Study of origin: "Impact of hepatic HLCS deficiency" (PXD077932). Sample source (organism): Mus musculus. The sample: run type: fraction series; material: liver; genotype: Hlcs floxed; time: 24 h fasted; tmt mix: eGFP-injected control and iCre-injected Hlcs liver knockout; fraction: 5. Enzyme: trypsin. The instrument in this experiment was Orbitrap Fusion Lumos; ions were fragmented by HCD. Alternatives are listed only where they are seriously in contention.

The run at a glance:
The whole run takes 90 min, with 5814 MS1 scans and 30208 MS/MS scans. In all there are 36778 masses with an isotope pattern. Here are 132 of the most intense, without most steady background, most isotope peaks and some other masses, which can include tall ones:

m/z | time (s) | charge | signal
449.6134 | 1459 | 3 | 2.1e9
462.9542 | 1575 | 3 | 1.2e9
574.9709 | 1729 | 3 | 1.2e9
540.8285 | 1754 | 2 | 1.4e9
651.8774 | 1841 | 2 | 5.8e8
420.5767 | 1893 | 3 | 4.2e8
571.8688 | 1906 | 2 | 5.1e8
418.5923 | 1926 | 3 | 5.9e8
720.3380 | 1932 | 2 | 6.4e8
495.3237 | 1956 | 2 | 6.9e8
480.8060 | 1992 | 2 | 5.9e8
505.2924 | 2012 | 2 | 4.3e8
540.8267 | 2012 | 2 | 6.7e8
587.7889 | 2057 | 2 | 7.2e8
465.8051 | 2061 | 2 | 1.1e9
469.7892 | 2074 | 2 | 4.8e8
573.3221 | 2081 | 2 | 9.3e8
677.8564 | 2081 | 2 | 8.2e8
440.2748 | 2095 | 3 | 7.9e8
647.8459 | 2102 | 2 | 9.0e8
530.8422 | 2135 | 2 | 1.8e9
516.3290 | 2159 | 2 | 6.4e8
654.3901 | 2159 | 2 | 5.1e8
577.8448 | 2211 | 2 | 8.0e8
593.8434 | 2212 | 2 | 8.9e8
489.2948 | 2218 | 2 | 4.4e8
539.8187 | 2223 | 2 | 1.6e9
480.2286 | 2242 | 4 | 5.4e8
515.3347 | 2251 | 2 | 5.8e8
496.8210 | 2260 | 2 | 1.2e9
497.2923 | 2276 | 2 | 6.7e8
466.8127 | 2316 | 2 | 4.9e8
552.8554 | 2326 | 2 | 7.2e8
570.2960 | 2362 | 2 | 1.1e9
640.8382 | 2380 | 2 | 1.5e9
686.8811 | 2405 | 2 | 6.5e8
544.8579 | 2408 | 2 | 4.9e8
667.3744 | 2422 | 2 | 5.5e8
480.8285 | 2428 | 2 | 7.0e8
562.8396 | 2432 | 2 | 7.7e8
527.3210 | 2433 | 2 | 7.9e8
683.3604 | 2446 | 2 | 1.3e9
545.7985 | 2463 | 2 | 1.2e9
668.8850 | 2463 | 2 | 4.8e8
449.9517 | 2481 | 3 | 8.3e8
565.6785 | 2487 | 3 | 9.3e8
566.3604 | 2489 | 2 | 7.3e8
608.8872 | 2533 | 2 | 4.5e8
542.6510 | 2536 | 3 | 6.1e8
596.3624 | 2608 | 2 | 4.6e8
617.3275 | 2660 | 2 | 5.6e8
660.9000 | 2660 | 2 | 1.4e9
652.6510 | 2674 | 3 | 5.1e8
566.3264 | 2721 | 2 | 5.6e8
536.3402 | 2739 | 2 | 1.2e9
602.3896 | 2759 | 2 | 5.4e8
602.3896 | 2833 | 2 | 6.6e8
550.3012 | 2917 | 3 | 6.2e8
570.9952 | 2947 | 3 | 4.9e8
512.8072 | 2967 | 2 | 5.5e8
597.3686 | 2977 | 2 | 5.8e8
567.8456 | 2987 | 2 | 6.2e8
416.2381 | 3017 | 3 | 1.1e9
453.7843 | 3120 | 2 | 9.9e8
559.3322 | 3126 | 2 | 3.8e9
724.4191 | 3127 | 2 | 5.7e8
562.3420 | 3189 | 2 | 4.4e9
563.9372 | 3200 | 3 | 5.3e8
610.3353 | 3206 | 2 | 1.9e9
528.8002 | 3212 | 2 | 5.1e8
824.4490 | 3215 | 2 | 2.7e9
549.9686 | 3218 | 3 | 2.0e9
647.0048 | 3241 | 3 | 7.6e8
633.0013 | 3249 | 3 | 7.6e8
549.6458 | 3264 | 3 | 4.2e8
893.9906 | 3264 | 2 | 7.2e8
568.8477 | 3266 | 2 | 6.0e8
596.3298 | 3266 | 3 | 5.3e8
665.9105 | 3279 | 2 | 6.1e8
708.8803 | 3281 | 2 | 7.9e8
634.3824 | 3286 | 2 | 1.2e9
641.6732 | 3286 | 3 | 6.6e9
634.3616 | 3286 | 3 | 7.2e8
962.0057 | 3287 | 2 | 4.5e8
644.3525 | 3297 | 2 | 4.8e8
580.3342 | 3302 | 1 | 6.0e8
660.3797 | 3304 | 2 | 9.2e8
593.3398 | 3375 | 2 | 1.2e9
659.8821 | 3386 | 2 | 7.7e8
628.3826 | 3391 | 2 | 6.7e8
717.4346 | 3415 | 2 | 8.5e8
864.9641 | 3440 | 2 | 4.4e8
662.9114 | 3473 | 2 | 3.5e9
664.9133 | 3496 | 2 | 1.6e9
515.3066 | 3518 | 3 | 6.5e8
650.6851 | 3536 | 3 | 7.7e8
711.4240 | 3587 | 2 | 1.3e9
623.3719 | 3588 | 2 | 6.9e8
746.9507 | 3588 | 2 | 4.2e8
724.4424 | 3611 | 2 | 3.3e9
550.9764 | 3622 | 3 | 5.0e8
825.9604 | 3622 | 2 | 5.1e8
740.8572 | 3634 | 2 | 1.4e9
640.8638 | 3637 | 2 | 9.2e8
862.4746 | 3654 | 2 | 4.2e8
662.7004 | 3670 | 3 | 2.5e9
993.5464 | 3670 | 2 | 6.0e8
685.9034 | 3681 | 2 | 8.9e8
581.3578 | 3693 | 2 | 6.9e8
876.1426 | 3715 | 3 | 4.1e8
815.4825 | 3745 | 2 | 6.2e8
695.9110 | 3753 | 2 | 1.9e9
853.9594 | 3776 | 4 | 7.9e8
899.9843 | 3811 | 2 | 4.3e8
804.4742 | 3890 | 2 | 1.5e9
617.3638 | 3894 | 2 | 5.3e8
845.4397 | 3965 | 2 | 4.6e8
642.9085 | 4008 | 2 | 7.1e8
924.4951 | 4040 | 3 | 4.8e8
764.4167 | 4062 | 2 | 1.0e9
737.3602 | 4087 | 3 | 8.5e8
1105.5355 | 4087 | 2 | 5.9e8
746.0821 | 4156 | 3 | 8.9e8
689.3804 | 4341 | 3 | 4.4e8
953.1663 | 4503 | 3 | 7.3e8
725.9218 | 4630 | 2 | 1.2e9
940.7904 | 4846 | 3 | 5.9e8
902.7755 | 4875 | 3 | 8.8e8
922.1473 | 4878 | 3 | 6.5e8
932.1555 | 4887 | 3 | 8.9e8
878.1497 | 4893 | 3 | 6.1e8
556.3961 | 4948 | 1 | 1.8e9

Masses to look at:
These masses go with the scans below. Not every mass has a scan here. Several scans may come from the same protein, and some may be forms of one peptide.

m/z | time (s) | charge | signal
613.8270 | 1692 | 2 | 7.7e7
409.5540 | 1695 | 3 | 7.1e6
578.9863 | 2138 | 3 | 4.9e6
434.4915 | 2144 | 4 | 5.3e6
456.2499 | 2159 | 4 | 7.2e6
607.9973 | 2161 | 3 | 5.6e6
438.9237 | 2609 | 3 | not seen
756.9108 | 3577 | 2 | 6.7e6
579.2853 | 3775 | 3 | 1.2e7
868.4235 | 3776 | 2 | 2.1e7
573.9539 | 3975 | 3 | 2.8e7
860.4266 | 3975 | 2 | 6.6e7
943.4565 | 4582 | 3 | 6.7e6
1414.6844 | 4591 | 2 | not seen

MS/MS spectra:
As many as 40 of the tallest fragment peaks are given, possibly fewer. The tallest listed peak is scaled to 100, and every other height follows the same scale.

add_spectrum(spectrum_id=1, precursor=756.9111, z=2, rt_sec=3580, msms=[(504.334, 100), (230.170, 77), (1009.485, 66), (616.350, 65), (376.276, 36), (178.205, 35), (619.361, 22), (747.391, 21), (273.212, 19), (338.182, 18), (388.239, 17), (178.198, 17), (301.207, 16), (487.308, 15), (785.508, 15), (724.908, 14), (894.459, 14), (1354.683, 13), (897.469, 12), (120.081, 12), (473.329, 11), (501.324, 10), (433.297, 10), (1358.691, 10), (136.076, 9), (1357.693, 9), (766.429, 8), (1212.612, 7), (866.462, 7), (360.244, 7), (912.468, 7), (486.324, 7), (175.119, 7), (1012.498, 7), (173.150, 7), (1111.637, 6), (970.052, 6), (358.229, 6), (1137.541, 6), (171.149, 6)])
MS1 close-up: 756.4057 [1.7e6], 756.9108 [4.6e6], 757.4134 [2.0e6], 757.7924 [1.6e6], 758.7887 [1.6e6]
Potential peptides:
#1 (tmt)-ASLDMFN(deam)QK(tmt) [very high]
Explained peaks: y2+ at 504.33 | tag ion at 230.17 | b7+ at 1009.49 | b4+ at 616.35 | y1+ at 376.28 | y3+ at 619.36 | b5+ at 747.39 | a1+ at 273.21 | b2+ at 388.24 | b1+ at 301.21 | y2-NH3+ at 487.31 | b6+ at 894.46 | y5+ at 897.47 | immonium F at 120.08 | a3+ at 473.33 | b3+ at 501.32 | y4+ at 766.43 | y8+ at 1212.61 | a6+ at 866.46 | a2+ at 360.24 | y2-H2O+ at 486.32 | y6+ at 1012.50 | b8+ at 1137.54

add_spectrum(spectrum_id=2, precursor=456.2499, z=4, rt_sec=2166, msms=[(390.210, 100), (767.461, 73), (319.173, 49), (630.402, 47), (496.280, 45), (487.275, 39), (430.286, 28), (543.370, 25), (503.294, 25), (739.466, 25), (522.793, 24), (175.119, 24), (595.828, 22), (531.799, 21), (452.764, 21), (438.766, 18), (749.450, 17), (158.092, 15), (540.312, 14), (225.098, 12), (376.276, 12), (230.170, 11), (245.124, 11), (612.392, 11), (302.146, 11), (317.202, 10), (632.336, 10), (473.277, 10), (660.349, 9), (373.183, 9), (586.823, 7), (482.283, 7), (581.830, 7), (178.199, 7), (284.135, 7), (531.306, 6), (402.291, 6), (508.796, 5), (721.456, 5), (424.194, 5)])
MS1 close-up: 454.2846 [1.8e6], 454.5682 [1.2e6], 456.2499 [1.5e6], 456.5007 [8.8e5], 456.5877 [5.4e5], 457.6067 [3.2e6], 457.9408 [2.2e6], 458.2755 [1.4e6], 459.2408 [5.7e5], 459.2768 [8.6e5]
Potential peptides:
#1 (tmt)-SLLSHHSAQELAGSR [very high]
Explained peaks: y4+ at 390.21 | b5+ at 767.46 | y3+ at 319.17 | b4+ at 630.40 | b7++ at 496.28 | b7-H2O++ at 487.28 | b2+ at 430.29 | b3+ at 543.37 | y5+ at 503.29 | a5+ at 739.47 | b8-H2O++ at 522.79 | y1+ at 175.12 | b9++ at 595.83 | b8++ at 531.80 | b6++ at 452.76 | b5-H2O+ at 749.45 | y1-NH3+ at 158.09 | internal SH at 225.10 | tag ion at 230.17 | y2-NH3+ at 245.12 | b4-H2O+ at 612.39 | y3-NH3+ at 302.15 | b1+ at 317.20 | y6+ at 632.34 | b10++ at 660.35 | y4-NH3+ at 373.18 | b9-H2O++ at 586.82 | a2+ at 402.29 | internal HSAQ at 424.19

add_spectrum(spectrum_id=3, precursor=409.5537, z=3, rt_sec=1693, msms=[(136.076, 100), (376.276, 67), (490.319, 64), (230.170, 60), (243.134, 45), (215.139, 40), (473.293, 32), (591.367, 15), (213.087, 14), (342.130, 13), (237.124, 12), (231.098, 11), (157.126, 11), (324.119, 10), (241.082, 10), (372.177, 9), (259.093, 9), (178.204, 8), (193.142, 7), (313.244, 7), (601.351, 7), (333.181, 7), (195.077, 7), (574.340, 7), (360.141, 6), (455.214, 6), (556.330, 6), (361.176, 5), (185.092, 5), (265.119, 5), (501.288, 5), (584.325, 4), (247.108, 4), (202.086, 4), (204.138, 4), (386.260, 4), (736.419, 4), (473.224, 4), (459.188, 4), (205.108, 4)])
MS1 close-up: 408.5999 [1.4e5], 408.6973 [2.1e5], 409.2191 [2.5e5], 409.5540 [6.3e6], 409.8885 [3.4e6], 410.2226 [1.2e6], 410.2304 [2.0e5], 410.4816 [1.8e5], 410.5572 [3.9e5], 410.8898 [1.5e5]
Potential peptides:
#1 LEETYTNK(tmt) [very high]
Explained peaks: immonium Y at 136.08 | y1+ at 376.28 | y2+ at 490.32 | tag ion at 230.17 | b2+ at 243.13 | a2+ at 215.14 | y2-NH3+ at 473.29 | y3+ at 591.37 | internal ET-H2O at 213.09 | internal EET-H2O at 342.13 | internal TY-CO at 237.12 | internal ET at 231.10 | internal EE-H2O at 241.08 | b3+ at 372.18 | internal EE at 259.09 | y3-NH3+ at 574.34 | internal EET at 360.14 | b4-H2O+ at 455.21 | internal TY at 265.12 | internal TY-H2O at 247.11 | y4-H2O+ at 736.42 | b4+ at 473.22

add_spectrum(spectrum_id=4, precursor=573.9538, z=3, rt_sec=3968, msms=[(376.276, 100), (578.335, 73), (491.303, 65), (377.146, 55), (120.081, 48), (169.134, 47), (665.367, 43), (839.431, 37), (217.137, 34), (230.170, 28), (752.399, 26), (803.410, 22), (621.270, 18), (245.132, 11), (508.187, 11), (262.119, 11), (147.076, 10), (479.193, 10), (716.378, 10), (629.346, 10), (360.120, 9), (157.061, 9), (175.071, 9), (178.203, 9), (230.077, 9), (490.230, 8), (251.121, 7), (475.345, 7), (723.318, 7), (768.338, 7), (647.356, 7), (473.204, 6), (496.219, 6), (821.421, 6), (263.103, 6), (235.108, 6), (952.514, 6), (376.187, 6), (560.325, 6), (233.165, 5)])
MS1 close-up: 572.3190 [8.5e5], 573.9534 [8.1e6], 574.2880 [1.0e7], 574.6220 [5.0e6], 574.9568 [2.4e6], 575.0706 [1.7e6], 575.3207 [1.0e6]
Potential peptides:
#1 LMFNDFLSSSSDK(tmt) [very high]
Explained peaks: y1+ at 376.28 | y3+ at 578.34 | y2+ at 491.30 | internal FND at 377.15 | immonium F at 120.08 | y4+ at 665.37 | y6+ at 839.43 | a2+ at 217.14 | tag ion at 230.17 | y5+ at 752.40 | b5+ at 621.27 | b2+ at 245.13 | internal MFND at 508.19 | internal FN at 262.12 | internal SS-CO at 147.08 | internal SS-H2O at 157.06 | internal SS at 175.07 | internal ND at 230.08 | internal NDFL at 490.23 | b6+ at 768.34 | y4-H2O+ at 647.36 | y6-H2O+ at 821.42 | internal DF at 263.10 | internal DF-CO at 235.11 | y7+ at 952.51 | internal DFL at 376.19 | y3-H2O+ at 560.33

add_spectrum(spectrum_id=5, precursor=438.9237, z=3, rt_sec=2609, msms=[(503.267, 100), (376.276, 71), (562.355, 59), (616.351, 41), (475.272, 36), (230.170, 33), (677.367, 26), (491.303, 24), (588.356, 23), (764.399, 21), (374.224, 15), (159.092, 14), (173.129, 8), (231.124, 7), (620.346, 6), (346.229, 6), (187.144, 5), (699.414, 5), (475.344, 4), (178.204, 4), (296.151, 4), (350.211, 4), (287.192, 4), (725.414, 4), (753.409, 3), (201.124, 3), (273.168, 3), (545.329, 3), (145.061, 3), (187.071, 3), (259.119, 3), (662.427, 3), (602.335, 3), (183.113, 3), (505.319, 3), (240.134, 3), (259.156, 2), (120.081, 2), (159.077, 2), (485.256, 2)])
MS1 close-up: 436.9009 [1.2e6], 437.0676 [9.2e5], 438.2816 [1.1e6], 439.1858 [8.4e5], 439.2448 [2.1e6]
Potential peptides:
#1 (tmt)-GSELHWK(tmt) [very high]
Explained peaks: b3+ at 503.27 | y1+ at 376.28 | y2+ at 562.36 | b4+ at 616.35 | a3+ at 475.27 | tag ion at 230.17 | a4+ at 588.36 | b2+ at 374.22 | immonium W at 159.09 | a2+ at 346.23 | y3+ at 699.41 | y3++ at 350.21 | b1+ at 287.19 | a5+ at 725.41 | b5+ at 753.41 | y2-NH3++ at 273.17 | y2-NH3+ at 545.33 | b3-H2O+ at 485.26

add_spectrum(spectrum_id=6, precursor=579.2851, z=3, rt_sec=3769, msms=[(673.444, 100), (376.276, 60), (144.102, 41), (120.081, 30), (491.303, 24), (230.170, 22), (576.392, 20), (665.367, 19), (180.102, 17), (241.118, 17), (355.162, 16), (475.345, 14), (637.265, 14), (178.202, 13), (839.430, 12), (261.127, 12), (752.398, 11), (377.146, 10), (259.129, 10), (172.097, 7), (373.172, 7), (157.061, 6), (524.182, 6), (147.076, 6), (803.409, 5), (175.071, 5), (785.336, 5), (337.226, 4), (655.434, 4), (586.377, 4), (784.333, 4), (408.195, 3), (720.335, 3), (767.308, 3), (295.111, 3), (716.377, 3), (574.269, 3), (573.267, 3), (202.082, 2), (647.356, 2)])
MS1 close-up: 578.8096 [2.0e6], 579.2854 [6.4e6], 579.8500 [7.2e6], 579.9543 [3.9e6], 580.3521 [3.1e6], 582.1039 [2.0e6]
Relative to scan 4, this peptide measures about 15.99 Da heavier. Recurring here: that scan's y1+, y2+, y4+, y5+ and y6+. Moved by the same mass: scan 4's b2+ to 261.13, b5+ to 637.27, b6+ to 784.33.
Potential peptides:
#1 LM(ox)FNDFLSSSSDK(tmt) [very high]
Explained peaks: y1+ at 376.28 | immonium F at 120.08 | y2+ at 491.30 | tag ion at 230.17 | y4+ at 665.37 | b5+ at 637.27 | y6+ at 839.43 | b2+ at 261.13 | y5+ at 752.40 | internal FND at 377.15 | internal M(ox)FND at 524.18 | b6+ at 784.33 | b3+ at 408.20 | b6-CH4SO+ at 720.34 | b6-NH3+ at 767.31 | b5-CH4SO+ at 573.27 | y4-H2O+ at 647.36

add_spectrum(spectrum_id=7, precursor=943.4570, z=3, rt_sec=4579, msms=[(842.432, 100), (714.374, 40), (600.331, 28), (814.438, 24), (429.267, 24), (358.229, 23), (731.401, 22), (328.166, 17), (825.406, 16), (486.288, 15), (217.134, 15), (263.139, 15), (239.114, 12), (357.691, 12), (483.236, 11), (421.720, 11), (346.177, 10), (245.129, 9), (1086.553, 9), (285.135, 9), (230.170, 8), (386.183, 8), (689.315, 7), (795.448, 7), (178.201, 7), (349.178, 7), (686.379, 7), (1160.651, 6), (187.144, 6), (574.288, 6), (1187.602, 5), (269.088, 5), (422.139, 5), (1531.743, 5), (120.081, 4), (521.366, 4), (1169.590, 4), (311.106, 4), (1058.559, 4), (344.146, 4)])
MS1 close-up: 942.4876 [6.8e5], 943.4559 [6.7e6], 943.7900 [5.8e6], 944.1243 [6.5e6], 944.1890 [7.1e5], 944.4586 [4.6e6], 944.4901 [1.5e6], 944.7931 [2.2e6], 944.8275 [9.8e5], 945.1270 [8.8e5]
Potential peptides:
#1 (tmt)-QAGNNQPFTLDDVQYM(ox)IFHTPF [high]
Explained peaks: b6+ at 842.43 | b5+ at 714.37 | b4+ at 600.33 | a6+ at 814.44 | b2+ at 429.27 | b1+ at 358.23 | b6-NH3+ at 825.41 | b3+ at 486.29 | y2+ at 263.14 | internal HT at 239.11 | y4-H2O+ at 483.24 | y3-H2O+ at 346.18 | y2-H2O+ at 245.13 | b8+ at 1086.55 | internal FH at 285.14 | tag ion at 230.17 | internal FHT at 386.18 | internal PFTLDD at 689.32 | a5+ at 686.38 | internal PFTLD at 574.29 | b9+ at 1187.60 | immonium F at 120.08 | b9-H2O+ at 1169.59 | internal YM(ox) at 311.11 | a8+ at 1058.56 | internal LDD at 344.15

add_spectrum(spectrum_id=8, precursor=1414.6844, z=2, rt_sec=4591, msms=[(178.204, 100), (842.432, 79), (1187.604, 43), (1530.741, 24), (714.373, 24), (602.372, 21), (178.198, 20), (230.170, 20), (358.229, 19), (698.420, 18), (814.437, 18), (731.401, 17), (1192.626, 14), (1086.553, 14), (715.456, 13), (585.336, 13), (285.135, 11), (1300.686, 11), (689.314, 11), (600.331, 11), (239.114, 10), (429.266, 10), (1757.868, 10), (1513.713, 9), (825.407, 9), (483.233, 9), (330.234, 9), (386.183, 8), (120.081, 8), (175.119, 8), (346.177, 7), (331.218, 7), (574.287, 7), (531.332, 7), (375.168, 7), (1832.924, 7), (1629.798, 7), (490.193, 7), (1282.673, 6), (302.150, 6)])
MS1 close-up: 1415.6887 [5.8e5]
Same neutral mass as scan 7, in a different charge state and at about the same time. The peaks in common include that scan's b1+, b2+, b4+, b5+, b6+, b8+ and b9+.
Potential peptides:
#1 (tmt)-QAGNNQPFTLDDVQYM(ox)IFHTPF [very high]
Explained peaks: b6+ at 842.43 | b9+ at 1187.60 | b12+ at 1530.74 | b5+ at 714.37 | tag ion at 230.17 | b1+ at 358.23 | a6+ at 814.44 | b8+ at 1086.55 | internal FH at 285.14 | b10+ at 1300.69 | internal PFTLDD at 689.31 | b4+ at 600.33 | internal HT at 239.11 | b2+ at 429.27 | b14+ at 1757.87 | b12-NH3+ at 1513.71 | b6-NH3+ at 825.41 | y4-H2O+ at 483.23 | a1+ at 330.23 | internal FHT at 386.18 | immonium F at 120.08 | y3-H2O+ at 346.18 | internal PFTLD at 574.29 | b13+ at 1629.80 | b10-H2O+ at 1282.67

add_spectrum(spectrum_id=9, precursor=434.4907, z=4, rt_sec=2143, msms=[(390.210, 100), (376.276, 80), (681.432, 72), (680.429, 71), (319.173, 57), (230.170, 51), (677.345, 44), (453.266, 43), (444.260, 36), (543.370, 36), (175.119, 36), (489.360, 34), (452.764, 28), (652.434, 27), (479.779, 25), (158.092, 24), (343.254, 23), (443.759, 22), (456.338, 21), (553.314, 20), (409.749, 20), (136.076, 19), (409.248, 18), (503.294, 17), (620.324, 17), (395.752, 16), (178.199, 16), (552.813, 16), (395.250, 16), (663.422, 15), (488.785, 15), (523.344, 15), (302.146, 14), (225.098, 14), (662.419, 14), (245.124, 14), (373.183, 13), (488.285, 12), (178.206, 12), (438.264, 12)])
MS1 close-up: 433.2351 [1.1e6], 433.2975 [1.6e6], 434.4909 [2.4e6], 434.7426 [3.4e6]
Relative to scan 2, this peptide measures about 87.04 Da lighter. Shared peaks include that scan's y1+, y3+, y4+ and y5+. Moved by the same mass, divided by the ion's charge: scan 2's b2+ to 343.25 (b1+ here), b3+ to 456.34 (b2+ here), b4+ to 543.37 (b3+ here), b5+ to 680.43 (b4+ here), b6++ to 409.25 (b5++ here).
Potential peptides:
#1 (tmt)-LLSHHSAQELAGSR [very high]
Explained peaks: y4+ at 390.21 | b4+ at 680.43 | y3+ at 319.17 | tag ion at 230.17 | b3+ at 543.37 | y1+ at 175.12 | b6++ at 452.76 | a4+ at 652.43 | y1-NH3+ at 158.09 | b1+ at 343.25 | b6-H2O++ at 443.76 | b2+ at 456.34 | b5++ at 409.25 | y5+ at 503.29 | b7++ isotope at 488.79 | y3-NH3+ at 302.15 | internal SH at 225.10 | b4-H2O+ at 662.42 | y2-NH3+ at 245.12 | y4-NH3+ at 373.18 | b7++ at 488.29

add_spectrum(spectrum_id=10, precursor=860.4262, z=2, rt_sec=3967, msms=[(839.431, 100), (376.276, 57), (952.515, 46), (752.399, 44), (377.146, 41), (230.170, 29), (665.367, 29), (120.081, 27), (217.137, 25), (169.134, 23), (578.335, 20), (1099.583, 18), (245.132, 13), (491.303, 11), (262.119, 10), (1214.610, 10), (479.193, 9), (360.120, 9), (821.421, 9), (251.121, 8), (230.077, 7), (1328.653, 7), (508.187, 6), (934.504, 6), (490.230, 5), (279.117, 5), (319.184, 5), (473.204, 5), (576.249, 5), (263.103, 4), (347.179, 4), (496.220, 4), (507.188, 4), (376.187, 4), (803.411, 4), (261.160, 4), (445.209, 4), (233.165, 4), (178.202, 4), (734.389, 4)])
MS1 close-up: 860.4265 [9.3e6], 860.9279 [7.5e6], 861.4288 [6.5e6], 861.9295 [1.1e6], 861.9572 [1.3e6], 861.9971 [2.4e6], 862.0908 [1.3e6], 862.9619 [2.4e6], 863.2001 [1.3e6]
Same neutral mass as scan 4, at another charge and at about the same time. Recurring here: that scan's b2+, y1+, y2+, y3+, y4+, y5+, y6+ and y7+.
Potential peptides:
#1 LMFNDFLSSSSDK(tmt) [very high]
Explained peaks: y6+ at 839.43 | y1+ at 376.28 | y7+ at 952.52 | y5+ at 752.40 | internal FND at 377.15 | tag ion at 230.17 | y4+ at 665.37 | immonium F at 120.08 | a2+ at 217.14 | y3+ at 578.34 | y8+ at 1099.58 | b2+ at 245.13 | y2+ at 491.30 | internal FN at 262.12 | y9+ at 1214.61 | y6-H2O+ at 821.42 | internal MF-CO at 251.12 | internal ND at 230.08 | y10+ at 1328.65 | internal MFND at 508.19 | y7-H2O+ at 934.50 | internal NDFL at 490.23 | internal MF at 279.12 | internal DF at 263.10 | internal DFL at 376.19 | internal FL at 261.16 | internal FL-CO at 233.17 | y5-H2O+ at 734.39

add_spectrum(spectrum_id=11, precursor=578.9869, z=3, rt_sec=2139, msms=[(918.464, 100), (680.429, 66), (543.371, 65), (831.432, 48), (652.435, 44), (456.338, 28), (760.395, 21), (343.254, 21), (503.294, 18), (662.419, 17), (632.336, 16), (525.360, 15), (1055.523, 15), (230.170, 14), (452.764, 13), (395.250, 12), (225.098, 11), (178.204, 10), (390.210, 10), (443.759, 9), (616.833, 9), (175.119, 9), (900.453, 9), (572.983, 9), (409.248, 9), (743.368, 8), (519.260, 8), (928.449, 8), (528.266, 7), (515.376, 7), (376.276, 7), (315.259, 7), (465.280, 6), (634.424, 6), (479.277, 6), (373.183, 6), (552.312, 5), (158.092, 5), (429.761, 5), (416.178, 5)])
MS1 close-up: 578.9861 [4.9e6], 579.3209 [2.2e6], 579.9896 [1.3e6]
Same neutral mass as scan 9, in a different charge state and at about the same time. Shared peaks include that scan's b2+, b3+, b4+, b5++, b6++, y1+, y4+ and y5+.
Potential peptides:
#1 (tmt)-LLSHHSAQELAGSR [very high]
Explained peaks: y9+ at 918.46 | b4+ at 680.43 | b3+ at 543.37 | y8+ at 831.43 | a4+ at 652.44 | b2+ at 456.34 | y7+ at 760.40 | b1+ at 343.25 | y5+ at 503.29 | b4-H2O+ at 662.42 | y6+ at 632.34 | b3-H2O+ at 525.36 | y10+ at 1055.52 | tag ion at 230.17 | b6++ at 452.76 | internal SH at 225.10 | y4+ at 390.21 | b6-H2O++ at 443.76 | b9++ at 616.83 | y1+ at 175.12 | y9-H2O+ at 900.45 | prec-H2O+++ at 572.98 | b5++ at 409.25 | y7-NH3+ at 743.37 | y10-H2O++ at 519.26 | y10++ at 528.27 | a3+ at 515.38 | a1+ at 315.26 | b7-H2O++ at 479.28 | y4-NH3+ at 373.18 | b8++ at 552.31 | y1-NH3+ at 158.09 | internal SAQE at 416.18

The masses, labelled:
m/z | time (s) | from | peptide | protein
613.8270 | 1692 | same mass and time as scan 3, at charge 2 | LEETYTNK(tmt) | Hmgcs2
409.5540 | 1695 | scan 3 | LEETYTNK(tmt) | Hmgcs2
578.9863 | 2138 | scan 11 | (tmt)-LLSHHSAQELAGSR | Hmgcs2
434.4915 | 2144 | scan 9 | (tmt)-LLSHHSAQELAGSR | Hmgcs2
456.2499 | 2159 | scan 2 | (tmt)-SLLSHHSAQELAGSR | Hmgcs2
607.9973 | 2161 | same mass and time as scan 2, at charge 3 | (tmt)-SLLSHHSAQELAGSR | Hmgcs2
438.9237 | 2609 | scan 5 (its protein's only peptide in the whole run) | (tmt)-GSELHWK(tmt) | Kif1b (rests on one peptide)
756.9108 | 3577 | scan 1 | (tmt)-ASLDMFN(deam)QK(tmt) | Hmgcs2
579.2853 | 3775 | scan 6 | LM(ox)FNDFLSSSSDK(tmt) | Hmgcs2
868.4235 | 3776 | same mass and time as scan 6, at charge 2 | LM(ox)FNDFLSSSSDK(tmt) | Hmgcs2
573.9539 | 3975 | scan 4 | LMFNDFLSSSSDK(tmt) | Hmgcs2
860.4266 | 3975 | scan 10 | LMFNDFLSSSSDK(tmt) | Hmgcs2
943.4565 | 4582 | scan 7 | (tmt)-QAGNNQPFTLDDVQYM(ox)IFHTPF | Hmgcs2
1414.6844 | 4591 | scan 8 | (tmt)-QAGNNQPFTLDDVQYM(ox)IFHTPF | Hmgcs2

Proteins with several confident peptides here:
- Scans 1, 2, 3, 4, 6, 7, 8, 9, 10 and 11: 6 peptides of Hydroxymethylglutaryl-CoA synthase, mitochondrial (Hmgcs2, P54869). These scans cover residues 283-304, 315-327, 343-350, 359-367 and 392-406 of its 508 residues.